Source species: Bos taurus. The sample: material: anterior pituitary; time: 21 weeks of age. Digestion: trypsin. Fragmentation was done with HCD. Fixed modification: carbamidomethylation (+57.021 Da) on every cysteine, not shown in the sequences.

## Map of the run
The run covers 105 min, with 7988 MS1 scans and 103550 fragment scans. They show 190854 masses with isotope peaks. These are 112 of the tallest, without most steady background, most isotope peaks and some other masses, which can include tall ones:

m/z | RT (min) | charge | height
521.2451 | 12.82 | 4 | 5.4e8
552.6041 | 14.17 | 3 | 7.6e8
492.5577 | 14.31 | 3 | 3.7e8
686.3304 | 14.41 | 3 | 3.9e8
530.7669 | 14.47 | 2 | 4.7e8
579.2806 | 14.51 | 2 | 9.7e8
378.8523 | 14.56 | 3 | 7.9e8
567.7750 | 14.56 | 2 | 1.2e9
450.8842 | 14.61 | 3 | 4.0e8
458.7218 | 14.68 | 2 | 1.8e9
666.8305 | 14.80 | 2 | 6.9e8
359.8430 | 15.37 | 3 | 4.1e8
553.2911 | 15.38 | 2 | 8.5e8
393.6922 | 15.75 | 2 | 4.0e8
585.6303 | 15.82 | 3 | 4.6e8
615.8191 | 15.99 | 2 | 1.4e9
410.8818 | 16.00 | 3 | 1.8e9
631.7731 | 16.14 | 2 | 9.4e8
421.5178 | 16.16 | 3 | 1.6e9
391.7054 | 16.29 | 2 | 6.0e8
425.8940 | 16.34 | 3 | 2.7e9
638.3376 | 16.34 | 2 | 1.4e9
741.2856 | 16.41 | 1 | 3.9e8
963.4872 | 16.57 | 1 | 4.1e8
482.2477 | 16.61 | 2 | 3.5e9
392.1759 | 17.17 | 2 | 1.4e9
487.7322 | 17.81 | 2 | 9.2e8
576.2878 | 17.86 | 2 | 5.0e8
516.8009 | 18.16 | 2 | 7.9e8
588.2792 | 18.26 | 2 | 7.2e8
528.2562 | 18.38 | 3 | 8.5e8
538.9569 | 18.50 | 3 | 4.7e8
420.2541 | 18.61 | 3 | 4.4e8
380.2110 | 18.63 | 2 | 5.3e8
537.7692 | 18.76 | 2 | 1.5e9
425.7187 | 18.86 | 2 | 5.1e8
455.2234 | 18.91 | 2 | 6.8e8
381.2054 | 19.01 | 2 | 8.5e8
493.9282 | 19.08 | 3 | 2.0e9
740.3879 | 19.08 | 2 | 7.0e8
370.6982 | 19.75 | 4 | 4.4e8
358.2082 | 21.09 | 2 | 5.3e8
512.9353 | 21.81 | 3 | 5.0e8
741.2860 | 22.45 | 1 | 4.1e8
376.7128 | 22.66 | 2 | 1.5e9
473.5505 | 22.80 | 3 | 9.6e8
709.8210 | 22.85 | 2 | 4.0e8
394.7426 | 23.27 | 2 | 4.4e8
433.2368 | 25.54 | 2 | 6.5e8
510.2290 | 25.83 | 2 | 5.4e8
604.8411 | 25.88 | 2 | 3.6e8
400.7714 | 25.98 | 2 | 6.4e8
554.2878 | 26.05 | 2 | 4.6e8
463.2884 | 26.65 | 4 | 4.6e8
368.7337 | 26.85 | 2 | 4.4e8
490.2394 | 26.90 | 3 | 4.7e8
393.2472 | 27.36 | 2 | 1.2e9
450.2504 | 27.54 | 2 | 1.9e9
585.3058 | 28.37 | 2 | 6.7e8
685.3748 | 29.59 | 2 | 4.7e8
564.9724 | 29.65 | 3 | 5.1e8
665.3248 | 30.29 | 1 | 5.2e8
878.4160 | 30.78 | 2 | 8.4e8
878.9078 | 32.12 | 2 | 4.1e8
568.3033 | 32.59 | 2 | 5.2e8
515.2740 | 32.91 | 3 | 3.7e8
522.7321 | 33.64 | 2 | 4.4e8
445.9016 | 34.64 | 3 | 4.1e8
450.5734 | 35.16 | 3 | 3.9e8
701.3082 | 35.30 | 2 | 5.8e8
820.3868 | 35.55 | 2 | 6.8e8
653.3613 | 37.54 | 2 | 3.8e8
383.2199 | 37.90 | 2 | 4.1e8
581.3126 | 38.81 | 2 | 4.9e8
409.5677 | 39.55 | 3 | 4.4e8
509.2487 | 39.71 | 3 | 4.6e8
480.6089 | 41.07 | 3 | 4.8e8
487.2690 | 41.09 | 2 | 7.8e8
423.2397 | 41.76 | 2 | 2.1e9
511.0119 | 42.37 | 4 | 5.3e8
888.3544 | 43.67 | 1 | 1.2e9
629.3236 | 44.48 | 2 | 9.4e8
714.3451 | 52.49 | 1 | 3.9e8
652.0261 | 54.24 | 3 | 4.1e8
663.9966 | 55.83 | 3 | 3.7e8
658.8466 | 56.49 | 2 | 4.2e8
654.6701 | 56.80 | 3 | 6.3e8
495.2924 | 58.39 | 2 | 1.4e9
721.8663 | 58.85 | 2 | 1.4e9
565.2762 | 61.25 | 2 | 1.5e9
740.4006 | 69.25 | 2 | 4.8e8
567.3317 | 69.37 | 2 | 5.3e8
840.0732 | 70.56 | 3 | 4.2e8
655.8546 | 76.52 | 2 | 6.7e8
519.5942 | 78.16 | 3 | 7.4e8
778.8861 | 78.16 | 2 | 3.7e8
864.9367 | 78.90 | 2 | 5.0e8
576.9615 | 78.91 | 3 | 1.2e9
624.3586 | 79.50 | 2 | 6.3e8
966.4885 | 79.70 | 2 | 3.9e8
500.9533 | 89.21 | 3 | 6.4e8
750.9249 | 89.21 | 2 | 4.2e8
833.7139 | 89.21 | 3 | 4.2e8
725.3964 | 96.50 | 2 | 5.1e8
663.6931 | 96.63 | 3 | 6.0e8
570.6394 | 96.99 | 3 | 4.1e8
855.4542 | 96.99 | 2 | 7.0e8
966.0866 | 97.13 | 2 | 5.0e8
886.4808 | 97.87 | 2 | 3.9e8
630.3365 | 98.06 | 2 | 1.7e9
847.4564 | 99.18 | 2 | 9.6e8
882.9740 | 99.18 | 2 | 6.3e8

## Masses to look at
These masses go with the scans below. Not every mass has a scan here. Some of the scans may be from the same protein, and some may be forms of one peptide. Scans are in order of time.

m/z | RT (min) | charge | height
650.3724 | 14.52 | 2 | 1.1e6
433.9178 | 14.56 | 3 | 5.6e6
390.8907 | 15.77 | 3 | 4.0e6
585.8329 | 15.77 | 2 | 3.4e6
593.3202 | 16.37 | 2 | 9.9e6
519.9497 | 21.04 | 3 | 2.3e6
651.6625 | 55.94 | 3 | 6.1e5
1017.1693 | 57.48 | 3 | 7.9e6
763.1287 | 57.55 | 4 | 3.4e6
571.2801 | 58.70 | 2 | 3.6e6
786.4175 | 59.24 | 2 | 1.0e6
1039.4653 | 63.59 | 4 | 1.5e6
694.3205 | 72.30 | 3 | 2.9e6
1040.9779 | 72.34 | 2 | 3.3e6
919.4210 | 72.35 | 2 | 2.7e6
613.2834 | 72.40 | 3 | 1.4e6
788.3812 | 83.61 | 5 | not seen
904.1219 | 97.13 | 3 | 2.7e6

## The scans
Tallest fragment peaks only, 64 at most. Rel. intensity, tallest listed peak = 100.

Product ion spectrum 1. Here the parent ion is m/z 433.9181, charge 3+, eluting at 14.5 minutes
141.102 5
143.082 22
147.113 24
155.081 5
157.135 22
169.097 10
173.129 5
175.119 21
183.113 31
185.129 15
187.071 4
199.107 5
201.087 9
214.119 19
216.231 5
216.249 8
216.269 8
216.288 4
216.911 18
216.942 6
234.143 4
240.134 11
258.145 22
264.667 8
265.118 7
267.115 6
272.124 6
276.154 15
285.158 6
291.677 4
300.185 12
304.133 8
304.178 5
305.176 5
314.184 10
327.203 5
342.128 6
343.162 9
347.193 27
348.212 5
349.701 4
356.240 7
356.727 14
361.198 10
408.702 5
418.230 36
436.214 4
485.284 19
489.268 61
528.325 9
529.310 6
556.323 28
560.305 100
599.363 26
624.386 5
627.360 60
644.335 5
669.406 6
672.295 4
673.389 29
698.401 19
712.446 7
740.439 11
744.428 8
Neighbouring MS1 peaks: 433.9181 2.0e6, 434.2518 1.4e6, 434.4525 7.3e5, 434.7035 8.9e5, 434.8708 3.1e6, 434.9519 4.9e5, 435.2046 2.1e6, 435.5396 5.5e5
Identified fragments: [(147.113, "y1"), (276.154, "y2"), (347.193, "y3"), (418.230, "y4"), (489.268, "y5"), (560.305, "y6"), (673.389, "y7"), (744.428, "y8"), (356.240, "b3"), (485.284, "b4"), (556.323, "b5"), (627.360, "b6"), (314.184, "b6^2+"), (740.439, "b7"), (258.145, "y2-H2O"), (234.143, "b4-H2O^2+"), (305.176, "b6-H2O^2+"), (528.325, "a5"), (599.363, "a6"), (712.446, "a7"), (143.082, "internal AA"), (157.135, "internal AL-CO"), (185.129, "internal AL"), (201.087, "internal AE"), (214.119, "internal AAA"), (272.124, "internal AEA"), (285.158, "internal AAAA"), (327.203, "internal AALA"), (343.162, "internal AEAA")]
Rank 1: RKAEAALAAAAEK, 99%
Source protein: Selenoprotein H (SELENOH, A0AAA9TXF1)

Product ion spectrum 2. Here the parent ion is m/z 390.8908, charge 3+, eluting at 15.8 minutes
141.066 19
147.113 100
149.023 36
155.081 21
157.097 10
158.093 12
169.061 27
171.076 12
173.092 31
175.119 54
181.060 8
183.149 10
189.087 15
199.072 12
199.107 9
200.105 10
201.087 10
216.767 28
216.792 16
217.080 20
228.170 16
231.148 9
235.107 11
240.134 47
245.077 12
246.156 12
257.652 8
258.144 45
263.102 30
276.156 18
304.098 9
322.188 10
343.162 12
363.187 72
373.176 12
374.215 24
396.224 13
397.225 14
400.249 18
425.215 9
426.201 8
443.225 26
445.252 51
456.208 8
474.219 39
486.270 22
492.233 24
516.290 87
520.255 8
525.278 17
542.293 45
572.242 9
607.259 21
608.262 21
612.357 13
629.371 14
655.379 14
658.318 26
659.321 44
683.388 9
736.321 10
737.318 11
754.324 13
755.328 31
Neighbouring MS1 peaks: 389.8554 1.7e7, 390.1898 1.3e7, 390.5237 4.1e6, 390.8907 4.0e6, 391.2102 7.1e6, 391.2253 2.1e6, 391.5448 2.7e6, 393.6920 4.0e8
Identified fragments: [(175.119, "y1"), (246.156, "y2"), (374.215, "y3"), (445.252, "y4"), (516.290, "y5"), (629.371, "y6"), (486.270, "y9^2+"), (443.225, "b4"), (542.293, "b5"), (655.379, "b6"), (158.093, "y1-NH3"), (425.215, "b4-H2O"), (426.201, "b4-NH3"), (343.162, "internal QDV")]
Rank 1: KAQDVLAAQAR, 99%
Source protein: Laminin subunit beta-2 (LAMB2, E1BDK6)

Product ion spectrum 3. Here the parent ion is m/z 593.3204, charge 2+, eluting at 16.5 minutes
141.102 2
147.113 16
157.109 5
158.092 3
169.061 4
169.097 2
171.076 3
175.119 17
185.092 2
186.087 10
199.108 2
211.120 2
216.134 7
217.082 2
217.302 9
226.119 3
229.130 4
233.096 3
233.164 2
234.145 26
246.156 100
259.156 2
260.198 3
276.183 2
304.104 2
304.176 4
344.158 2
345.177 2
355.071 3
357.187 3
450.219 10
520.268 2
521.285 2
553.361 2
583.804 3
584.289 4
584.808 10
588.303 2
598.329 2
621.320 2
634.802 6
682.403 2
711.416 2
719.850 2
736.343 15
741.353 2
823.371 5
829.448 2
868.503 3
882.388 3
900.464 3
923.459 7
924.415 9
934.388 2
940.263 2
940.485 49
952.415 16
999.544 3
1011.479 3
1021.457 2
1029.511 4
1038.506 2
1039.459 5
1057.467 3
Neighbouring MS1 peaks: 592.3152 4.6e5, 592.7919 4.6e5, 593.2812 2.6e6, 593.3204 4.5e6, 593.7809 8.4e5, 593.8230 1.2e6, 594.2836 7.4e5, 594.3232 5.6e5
Identified fragments: [(175.119, "y1"), (246.156, "y2"), (588.303, "y5"), (829.448, "y7"), (357.187, "b3"), (598.329, "b5"), (711.416, "b6"), (940.485, "b8"), (157.109, "y1-H2O"), (158.092, "y1-NH3"), (229.130, "y2-NH3"), (344.158, "y3-NH3"), (211.120, "b2-NH3"), (923.459, "b8-NH3"), (584.808, "parent-NH3^2+")]
Rank 1: RAEQLLNDAR, 99%
Source protein: Laminin subunit beta-2 (LAMB2, E1BDK6)
Probable co-eluting peptide: RFPGYDSESK (2+), giving y1 147.113, y2 234.145, b2 304.176, y4 450.219, b6 736.343, b7 823.371, y8 882.388, b8 952.415

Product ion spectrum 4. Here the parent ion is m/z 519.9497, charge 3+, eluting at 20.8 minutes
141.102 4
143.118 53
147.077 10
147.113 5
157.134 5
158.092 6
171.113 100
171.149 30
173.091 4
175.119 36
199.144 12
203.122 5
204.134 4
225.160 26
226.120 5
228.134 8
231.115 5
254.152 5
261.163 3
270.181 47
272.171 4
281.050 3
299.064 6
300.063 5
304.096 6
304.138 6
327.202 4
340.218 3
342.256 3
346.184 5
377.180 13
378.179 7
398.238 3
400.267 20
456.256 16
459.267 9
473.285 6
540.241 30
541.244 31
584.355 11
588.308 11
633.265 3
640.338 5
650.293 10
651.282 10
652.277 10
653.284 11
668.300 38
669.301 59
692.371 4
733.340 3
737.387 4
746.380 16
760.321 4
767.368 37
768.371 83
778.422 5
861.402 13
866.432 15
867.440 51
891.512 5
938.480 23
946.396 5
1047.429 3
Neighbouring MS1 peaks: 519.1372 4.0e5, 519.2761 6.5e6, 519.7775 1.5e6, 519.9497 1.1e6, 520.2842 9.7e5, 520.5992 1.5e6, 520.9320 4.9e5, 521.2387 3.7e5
Identified fragments: [(175.119, "y1"), (346.184, "y3"), (459.267, "y4"), (588.308, "y5"), (746.380, "y7"), (861.402, "y8"), (456.256, "b4"), (584.355, "b5"), (692.371, "b13^2+"), (158.092, "y1-NH3"), (340.218, "b6-H2O^2+")]
Rank 1: RALDKLDGTEINGR, 90%
Source protein: Serine/arginine-rich splicing factor 6 (SRSF6, Q3B7L6)
Probable co-eluting peptide: VAVVQYSDR (2+), giving b2 171.113, b3 270.181, y3 377.180, y4 540.241, y5 668.300, y6 767.368, y7 866.432

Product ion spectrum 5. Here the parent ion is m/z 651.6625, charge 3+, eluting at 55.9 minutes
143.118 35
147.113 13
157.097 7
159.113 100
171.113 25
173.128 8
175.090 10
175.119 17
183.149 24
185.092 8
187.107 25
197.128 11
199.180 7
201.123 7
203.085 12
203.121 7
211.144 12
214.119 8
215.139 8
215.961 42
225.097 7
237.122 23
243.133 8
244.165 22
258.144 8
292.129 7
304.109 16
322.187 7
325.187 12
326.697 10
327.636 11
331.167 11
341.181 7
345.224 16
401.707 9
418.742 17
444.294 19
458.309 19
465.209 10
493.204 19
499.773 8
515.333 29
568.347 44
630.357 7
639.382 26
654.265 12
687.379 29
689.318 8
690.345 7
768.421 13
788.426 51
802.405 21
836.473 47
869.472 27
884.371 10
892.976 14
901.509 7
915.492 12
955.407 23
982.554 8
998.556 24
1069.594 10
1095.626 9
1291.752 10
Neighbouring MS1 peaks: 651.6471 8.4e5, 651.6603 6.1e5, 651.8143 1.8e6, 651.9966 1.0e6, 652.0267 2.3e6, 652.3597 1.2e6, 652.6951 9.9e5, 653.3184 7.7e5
Identified fragments: [(175.119, "y1"), (345.224, "y3"), (458.309, "y4"), (630.357, "y6"), (687.379, "y7"), (788.426, "y8"), (901.509, "y9"), (998.556, "y10"), (1069.594, "y11"), (185.092, "b2"), (654.265, "b6"), (327.636, "b6^2+"), (884.371, "b8"), (955.407, "b9"), (157.097, "a2")]
Rank 1: PSSMNHMVAPITGGDIGIR, 99%
Source protein: Syndecan binding protein (SDCBP, A0AAA9SP21)

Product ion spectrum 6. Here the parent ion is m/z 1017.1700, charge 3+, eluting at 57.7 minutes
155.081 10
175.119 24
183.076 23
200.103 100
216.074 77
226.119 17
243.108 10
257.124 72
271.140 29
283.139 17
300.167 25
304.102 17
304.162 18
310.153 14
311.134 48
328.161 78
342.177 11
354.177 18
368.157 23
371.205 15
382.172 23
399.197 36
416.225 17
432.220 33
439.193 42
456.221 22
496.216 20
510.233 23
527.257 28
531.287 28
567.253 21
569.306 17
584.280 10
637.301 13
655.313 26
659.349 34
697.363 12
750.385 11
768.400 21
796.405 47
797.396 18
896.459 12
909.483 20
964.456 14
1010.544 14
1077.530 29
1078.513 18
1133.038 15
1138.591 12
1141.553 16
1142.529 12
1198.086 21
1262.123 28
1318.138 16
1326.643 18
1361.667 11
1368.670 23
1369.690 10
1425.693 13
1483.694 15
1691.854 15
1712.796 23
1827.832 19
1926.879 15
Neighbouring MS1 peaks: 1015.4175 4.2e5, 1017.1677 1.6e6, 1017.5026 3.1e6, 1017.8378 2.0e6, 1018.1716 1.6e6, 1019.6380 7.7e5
Identified fragments: [(175.119, "y1"), (304.162, "y2"), (432.220, "y3"), (531.287, "y4"), (659.349, "y5"), (796.405, "y6"), (909.483, "y7"), (1010.544, "y8"), (1138.591, "y9"), (1368.670, "y11"), (1483.694, "y12"), (1712.796, "y14"), (1827.832, "y15"), (1926.879, "y16"), (1077.530, "y19^2+"), (1141.553, "y20^2+"), (1198.086, "y21^2+"), (1262.123, "y23^2+"), (1361.667, "y25^2+"), (1425.693, "y27^2+"), (200.103, "b2"), (257.124, "b3"), (328.161, "b4"), (399.197, "b5"), (527.257, "b6"), (584.280, "b7"), (655.313, "b8"), (768.400, "b9"), (896.459, "b10"), (797.396, "y13-H2O^2+"), (1133.038, "y20-NH3^2+"), (183.076, "b2-NH3"), (310.153, "b4-H2O"), (311.134, "b4-NH3"), (382.172, "b5-NH3"), (510.233, "b6-NH3"), (567.253, "b7-NH3"), (637.301, "b8-H2O"), (750.385, "b9-H2O"), (300.167, "a4"), (371.205, "a5"), (271.140, "internal AAQ")]
Rank 1: AQGAAQGAIQGAVVDTQDTEQTLHQVQER, 99%
Source protein: Laminin subunit beta-2 (LAMB2, E1BDK6)

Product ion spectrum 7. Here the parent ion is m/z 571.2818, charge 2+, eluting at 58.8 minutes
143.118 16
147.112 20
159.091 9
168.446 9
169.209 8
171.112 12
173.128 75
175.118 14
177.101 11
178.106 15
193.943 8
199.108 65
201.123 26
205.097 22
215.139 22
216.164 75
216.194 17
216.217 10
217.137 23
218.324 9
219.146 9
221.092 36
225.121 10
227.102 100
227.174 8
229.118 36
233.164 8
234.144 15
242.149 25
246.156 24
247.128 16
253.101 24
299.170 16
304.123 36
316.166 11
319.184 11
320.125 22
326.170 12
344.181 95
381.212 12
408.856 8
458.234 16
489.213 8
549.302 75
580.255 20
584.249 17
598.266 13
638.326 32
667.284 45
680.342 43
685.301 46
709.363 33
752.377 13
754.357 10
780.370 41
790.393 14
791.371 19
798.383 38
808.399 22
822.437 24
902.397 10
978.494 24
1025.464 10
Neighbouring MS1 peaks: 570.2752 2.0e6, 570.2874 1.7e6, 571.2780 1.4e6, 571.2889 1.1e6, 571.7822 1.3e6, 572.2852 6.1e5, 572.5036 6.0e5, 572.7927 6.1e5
Identified fragments: [(247.128, "y2"), (344.181, "y3"), (201.123, "b2"), (584.249, "b5"), (685.301, "b6"), (798.383, "b7"), (229.118, "y2-H2O"), (326.170, "y3-H2O"), (667.284, "b6-H2O"), (780.370, "b7-H2O"), (173.128, "a2")]
Rank 1: SLMDHTIPEV, 85%
Source protein: Syndecan binding protein (SDCBP, A0AAA9SP21)

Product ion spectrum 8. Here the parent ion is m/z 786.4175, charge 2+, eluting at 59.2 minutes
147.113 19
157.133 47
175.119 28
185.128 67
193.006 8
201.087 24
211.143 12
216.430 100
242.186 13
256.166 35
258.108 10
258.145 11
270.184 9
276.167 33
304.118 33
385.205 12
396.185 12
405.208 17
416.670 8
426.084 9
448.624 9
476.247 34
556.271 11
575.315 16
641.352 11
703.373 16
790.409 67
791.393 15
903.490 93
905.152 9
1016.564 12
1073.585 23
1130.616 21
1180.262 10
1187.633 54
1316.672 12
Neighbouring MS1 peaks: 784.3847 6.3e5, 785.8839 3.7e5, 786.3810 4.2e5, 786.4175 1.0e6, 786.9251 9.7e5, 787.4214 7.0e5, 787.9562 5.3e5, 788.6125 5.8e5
Identified fragments: [(175.119, "y1"), (276.167, "y2"), (405.208, "y3"), (476.247, "y4"), (575.315, "y5"), (703.373, "y6"), (790.409, "y7"), (903.490, "y8"), (1016.564, "y9"), (1073.585, "y10"), (1130.616, "y11"), (1187.633, "y12"), (1316.672, "y13"), (185.128, "b2"), (256.166, "b3"), (385.205, "b4"), (556.271, "b7"), (157.133, "a2"), (201.087, "internal AE"), (258.108, "internal AEG")]
Rank 1: ALAEGGGILSQVAETR, 90%
Source protein: Laminin subunit beta-2 (LAMB2, E1BDK6)

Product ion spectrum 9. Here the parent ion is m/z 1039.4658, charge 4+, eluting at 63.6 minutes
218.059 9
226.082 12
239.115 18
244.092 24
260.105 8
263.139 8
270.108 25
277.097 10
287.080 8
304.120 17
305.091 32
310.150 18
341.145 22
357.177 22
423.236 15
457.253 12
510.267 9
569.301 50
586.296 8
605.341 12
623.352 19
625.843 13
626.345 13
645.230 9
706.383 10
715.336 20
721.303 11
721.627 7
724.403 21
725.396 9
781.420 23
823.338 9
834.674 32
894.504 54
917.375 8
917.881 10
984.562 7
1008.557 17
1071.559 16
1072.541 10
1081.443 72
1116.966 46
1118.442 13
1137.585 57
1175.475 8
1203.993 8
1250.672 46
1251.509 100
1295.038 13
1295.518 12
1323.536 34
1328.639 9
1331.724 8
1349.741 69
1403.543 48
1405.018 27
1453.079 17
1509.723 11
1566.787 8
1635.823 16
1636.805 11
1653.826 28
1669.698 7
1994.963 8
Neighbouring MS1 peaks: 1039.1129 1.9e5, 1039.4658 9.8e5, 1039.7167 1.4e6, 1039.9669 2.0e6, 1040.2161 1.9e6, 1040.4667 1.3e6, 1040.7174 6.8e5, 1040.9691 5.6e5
Identified fragments: [(457.253, "y4"), (586.296, "y5"), (715.336, "y6"), (823.338, "y15^2+"), (917.375, "y17^2+"), (1081.443, "y20^2+"), (721.303, "y20^3+"), (1116.966, "y21^2+"), (1251.509, "y24^2+"), (834.674, "y24^3+"), (1295.038, "y25^2+"), (1323.536, "y26^2+"), (1403.543, "y27^2+"), (1453.079, "y28^2+"), (239.115, "b2"), (310.150, "b3"), (423.236, "b4"), (510.267, "b5"), (623.352, "b6"), (724.403, "b7"), (781.420, "b8"), (894.504, "b9"), (1008.557, "b10"), (1137.585, "b11"), (569.301, "b11^2+"), (1250.672, "b12"), (625.843, "b12^2+"), (1349.741, "b13"), (1566.787, "b15"), (1653.826, "b16"), (605.341, "b6-H2O"), (706.383, "b7-H2O"), (1331.724, "b13-H2O"), (1635.823, "b16-H2O"), (1636.805, "b16-NH3"), (218.059, "internal CG"), (226.082, "internal NE-H2O"), (244.092, "internal NE"), (260.105, "internal VC"), (270.108, "internal PGD"), (287.080, "internal CGS-H2O"), (305.091, "internal CGS"), (341.145, "internal PGDA"), (357.177, "internal INE"), (626.345, "b12^2+ isotope"), (917.881, "y17^2+ isotope")]
Rank 1: THALSLTGINELVCGSPGDAPCATSPCGGAGCRDEEGQPR, 99%
Source protein: Laminin subunit beta-2 (LAMB2, E1BDK6)

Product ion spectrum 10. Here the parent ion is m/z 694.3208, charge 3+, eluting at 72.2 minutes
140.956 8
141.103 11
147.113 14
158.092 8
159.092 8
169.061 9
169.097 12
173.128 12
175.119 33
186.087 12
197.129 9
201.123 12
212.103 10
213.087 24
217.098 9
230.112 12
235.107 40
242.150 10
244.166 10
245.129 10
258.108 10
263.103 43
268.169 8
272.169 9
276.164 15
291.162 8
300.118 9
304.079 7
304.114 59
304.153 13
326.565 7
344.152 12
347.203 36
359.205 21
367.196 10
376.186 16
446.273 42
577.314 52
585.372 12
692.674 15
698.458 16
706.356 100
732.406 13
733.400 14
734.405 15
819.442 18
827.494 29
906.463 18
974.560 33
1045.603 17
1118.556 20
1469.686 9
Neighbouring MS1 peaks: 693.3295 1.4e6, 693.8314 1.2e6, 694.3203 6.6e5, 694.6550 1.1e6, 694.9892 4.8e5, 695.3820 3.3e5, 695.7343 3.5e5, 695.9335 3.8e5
Identified fragments: [(175.119, "y1"), (276.164, "y2"), (347.203, "y3"), (446.273, "y4"), (577.314, "y5"), (706.356, "y6"), (819.442, "y7"), (906.463, "y8"), (1118.556, "y10"), (263.103, "b2"), (376.186, "b3"), (158.092, "y1-NH3"), (235.107, "a2"), (173.128, "internal LS-CO"), (201.123, "internal LS"), (213.087, "internal DP"), (230.112, "internal QE-CO"), (258.108, "internal QE"), (300.118, "internal PDS")]
Rank 1: DFLSQEGADPDSIEMVATR, 99%
Source protein: Laminin subunit beta-2 (LAMB2, E1BDK6)
Probable co-eluting peptide: ASGQAFELILSPR (2+), giving y3 359.205, y5 585.372, y6 698.458, y7 827.494, y9 1045.603

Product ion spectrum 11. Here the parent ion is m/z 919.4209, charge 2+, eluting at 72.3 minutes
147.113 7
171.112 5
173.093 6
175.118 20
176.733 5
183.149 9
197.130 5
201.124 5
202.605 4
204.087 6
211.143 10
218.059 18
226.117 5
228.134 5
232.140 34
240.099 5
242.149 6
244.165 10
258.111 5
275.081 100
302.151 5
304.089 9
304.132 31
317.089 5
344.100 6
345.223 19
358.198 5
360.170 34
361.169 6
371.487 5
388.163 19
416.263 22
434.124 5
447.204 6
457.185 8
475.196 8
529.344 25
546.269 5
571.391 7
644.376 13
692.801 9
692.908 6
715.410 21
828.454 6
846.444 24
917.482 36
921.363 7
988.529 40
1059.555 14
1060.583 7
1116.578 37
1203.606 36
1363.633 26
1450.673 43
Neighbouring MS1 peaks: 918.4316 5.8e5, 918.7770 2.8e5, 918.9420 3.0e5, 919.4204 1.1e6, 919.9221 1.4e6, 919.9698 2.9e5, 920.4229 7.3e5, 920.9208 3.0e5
Identified fragments: [(175.118, "y1"), (232.140, "y2"), (345.223, "y3"), (416.263, "y4"), (529.344, "y5"), (644.376, "y6"), (715.410, "y7"), (846.444, "y8"), (917.482, "y9"), (988.529, "y10"), (1059.555, "y11"), (1116.578, "y12"), (1203.606, "y13"), (1363.633, "y14"), (1450.673, "y15"), (218.059, "b2"), (275.081, "b3"), (388.163, "b4"), (475.196, "b5"), (921.363, "b10"), (457.185, "b5-H2O"), (360.170, "a4"), (447.204, "a5"), (171.112, "internal GL"), (201.124, "internal LS"), (228.134, "internal GGL"), (242.149, "internal ALG")]
Rank 1: CGGLSCSGAAAMADLALGR, 99%
Source protein: Laminin subunit beta-2 (LAMB2, E1BDK6)

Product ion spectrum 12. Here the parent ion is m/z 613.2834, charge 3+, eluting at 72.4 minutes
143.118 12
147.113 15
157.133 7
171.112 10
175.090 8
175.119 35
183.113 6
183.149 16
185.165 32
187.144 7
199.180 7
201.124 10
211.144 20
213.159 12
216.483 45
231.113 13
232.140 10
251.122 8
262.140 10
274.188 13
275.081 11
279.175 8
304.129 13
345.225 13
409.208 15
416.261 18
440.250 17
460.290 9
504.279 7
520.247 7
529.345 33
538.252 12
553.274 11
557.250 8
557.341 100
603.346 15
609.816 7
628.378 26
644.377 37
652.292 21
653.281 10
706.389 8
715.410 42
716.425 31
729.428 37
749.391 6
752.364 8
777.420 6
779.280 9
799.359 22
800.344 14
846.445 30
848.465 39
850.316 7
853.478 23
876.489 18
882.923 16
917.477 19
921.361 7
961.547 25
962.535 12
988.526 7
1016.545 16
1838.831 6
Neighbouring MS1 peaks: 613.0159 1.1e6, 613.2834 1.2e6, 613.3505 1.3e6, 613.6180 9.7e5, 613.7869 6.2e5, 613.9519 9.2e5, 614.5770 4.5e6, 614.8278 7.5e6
The same neutral mass as scan 11, at another charge and at about the same time. The peaks in common include scan 11's y2, y3, y4, y5, y6, y7, y8 and y10.
Identified fragments: [(175.119, "y1"), (232.140, "y2"), (345.225, "y3"), (416.261, "y4"), (529.345, "y5"), (644.377, "y6"), (715.410, "y7"), (846.445, "y8"), (988.526, "y10"), (275.081, "b3"), (779.280, "b8"), (850.316, "b9"), (921.361, "b10")]
Rank 1: CGGLSCSGAAAMADLALGR, 99%
Source protein: Laminin subunit beta-2 (LAMB2, E1BDK6)
Probable co-eluting peptide: VLAEHGVAALFTAPTAIR (3+), giving b2 213.159, y4 460.290, y5 557.341, y6 628.378, b7 706.389, y7 729.428, b8 777.420, b9 848.465, y8 876.489, b10 961.547

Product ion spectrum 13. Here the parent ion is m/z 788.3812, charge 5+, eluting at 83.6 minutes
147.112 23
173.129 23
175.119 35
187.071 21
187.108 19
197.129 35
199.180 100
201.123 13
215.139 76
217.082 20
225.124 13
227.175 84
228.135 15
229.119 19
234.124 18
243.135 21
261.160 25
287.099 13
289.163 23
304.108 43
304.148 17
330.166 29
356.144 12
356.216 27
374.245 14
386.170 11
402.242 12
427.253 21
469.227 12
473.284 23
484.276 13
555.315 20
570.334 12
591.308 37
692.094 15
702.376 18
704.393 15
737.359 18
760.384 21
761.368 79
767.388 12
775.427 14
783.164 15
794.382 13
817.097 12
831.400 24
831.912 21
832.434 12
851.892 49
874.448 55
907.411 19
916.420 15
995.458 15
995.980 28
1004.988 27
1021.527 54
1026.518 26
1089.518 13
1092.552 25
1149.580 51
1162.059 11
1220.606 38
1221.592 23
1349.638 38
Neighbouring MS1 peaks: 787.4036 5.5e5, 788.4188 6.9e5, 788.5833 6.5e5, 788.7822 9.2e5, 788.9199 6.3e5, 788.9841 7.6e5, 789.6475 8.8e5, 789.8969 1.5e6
Identified fragments: [(175.119, "y1"), (591.308, "y5"), (704.393, "y6"), (775.427, "y7"), (1026.518, "y9"), (794.382, "y14^2+"), (851.892, "y15^2+"), (243.135, "b2"), (1004.988, "b18^2+"), (907.411, "y16-NH3^2+"), (225.124, "b2-H2O"), (1220.606, "b11-NH3"), (767.388, "b14-NH3^2+"), (831.400, "b15-H2O^2+"), (831.912, "b15-NH3^2+"), (995.980, "b18-H2O^2+"), (215.139, "a2"), (330.166, "internal LTD")]
Rank 1: EIGEATEHLTRLEAELTDVQDDNFNANHALSSLER, 90%
Source protein: Laminin subunit beta-2 (LAMB2, E1BDK6)

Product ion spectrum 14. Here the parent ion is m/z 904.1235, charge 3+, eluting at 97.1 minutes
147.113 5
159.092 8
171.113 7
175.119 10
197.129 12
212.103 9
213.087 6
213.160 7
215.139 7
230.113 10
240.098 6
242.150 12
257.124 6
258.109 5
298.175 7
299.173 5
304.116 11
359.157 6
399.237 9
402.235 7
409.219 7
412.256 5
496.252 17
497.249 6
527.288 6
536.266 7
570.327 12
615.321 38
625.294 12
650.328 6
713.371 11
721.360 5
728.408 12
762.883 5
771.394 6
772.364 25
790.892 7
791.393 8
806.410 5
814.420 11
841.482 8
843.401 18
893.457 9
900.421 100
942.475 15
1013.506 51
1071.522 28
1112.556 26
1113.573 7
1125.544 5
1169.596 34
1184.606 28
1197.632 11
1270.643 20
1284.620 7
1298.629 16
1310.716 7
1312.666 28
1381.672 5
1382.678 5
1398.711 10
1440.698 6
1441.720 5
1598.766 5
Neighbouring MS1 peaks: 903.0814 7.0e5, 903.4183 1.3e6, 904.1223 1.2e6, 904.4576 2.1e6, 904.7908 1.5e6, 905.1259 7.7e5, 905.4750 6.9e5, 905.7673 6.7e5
Identified fragments: [(175.119, "y1"), (409.219, "y3"), (496.252, "y4"), (625.294, "y5"), (772.364, "y6"), (843.401, "y7"), (900.421, "y8"), (1013.506, "y9"), (1169.596, "y11"), (1270.643, "y12"), (1398.711, "y13"), (399.237, "b3"), (527.288, "b4"), (713.371, "b5"), (814.420, "b6"), (942.475, "b7"), (1071.522, "b8"), (536.266, "b8^2+"), (1184.606, "b9"), (1312.666, "b10"), (771.394, "b12^2+"), (1381.672, "y13-NH3"), (762.883, "b12-NH3^2+"), (790.892, "b13-H2O^2+"), (791.393, "b13-NH3^2+"), (171.113, "internal LG"), (212.103, "internal TQ-H2O"), (213.160, "internal VL"), (230.113, "internal TQ"), (240.098, "internal EQ-H2O"), (242.150, "internal LQ"), (257.124, "internal QQ"), (258.109, "internal EQ"), (304.116, "internal ESS"), (359.157, "internal TQE"), (159.092, "imm W")]
Rank 1: RLEQWTQELQQTGVLGAFESSFR, 99%
Source protein: Laminin subunit beta-2 (LAMB2, E1BDK6)
Probable co-eluting peptide: LTTPTYGDLNHLVSATMSGVTTCLR (3+), giving b2 215.139, y5 650.328, y8 893.457, y10 1125.544, y13 1382.678

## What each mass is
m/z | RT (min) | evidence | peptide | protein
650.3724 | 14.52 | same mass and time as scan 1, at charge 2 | RKAEAALAAAAEK | SELENOH
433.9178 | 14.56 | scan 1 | RKAEAALAAAAEK | SELENOH
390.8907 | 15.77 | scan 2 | KAQDVLAAQAR | LAMB2
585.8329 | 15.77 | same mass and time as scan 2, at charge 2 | KAQDVLAAQAR | LAMB2
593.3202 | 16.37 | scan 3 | RAEQLLNDAR | LAMB2
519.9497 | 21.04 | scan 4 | RALDKLDGTEINGR | SRSF6
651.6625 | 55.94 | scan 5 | PSSMNHMVAPITGGDIGIR | SDCBP
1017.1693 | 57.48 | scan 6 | AQGAAQGAIQGAVVDTQDTEQTLHQVQER | LAMB2
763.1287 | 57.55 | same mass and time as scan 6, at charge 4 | AQGAAQGAIQGAVVDTQDTEQTLHQVQER | LAMB2
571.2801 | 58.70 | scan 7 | SLMDHTIPEV | SDCBP
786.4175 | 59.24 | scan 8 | ALAEGGGILSQVAETR | LAMB2
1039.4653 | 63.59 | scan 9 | THALSLTGINELVCGSPGDAPCATSPCGGAGCRDEEGQPR | LAMB2
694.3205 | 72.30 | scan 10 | DFLSQEGADPDSIEMVATR | LAMB2
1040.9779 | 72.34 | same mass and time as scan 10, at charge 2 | DFLSQEGADPDSIEMVATR | LAMB2
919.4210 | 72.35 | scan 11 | CGGLSCSGAAAMADLALGR | LAMB2
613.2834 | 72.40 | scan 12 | CGGLSCSGAAAMADLALGR | LAMB2
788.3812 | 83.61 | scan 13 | EIGEATEHLTRLEAELTDVQDDNFNANHALSSLER | LAMB2
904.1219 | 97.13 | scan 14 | RLEQWTQELQQTGVLGAFESSFR | LAMB2

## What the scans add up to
- Scans 2, 3, 6, 8, 9, 10, 11, 12, 13 and 14: 9 peptides of Laminin subunit beta-2 (LAMB2, E1BDK6). These scans cover residues 1214-1236, 1272-1306, 1401-1459, 1470-1485, 1525-1543, 1586-1595, 1621-1649 and 1724-1734 of its 1802 residues.
- Scans 5 and 7: 2 peptides of Syndecan binding protein (SDCBP, A0AAA9SP21). These scans cover residues 148-166 and 351-360 of its 360 residues.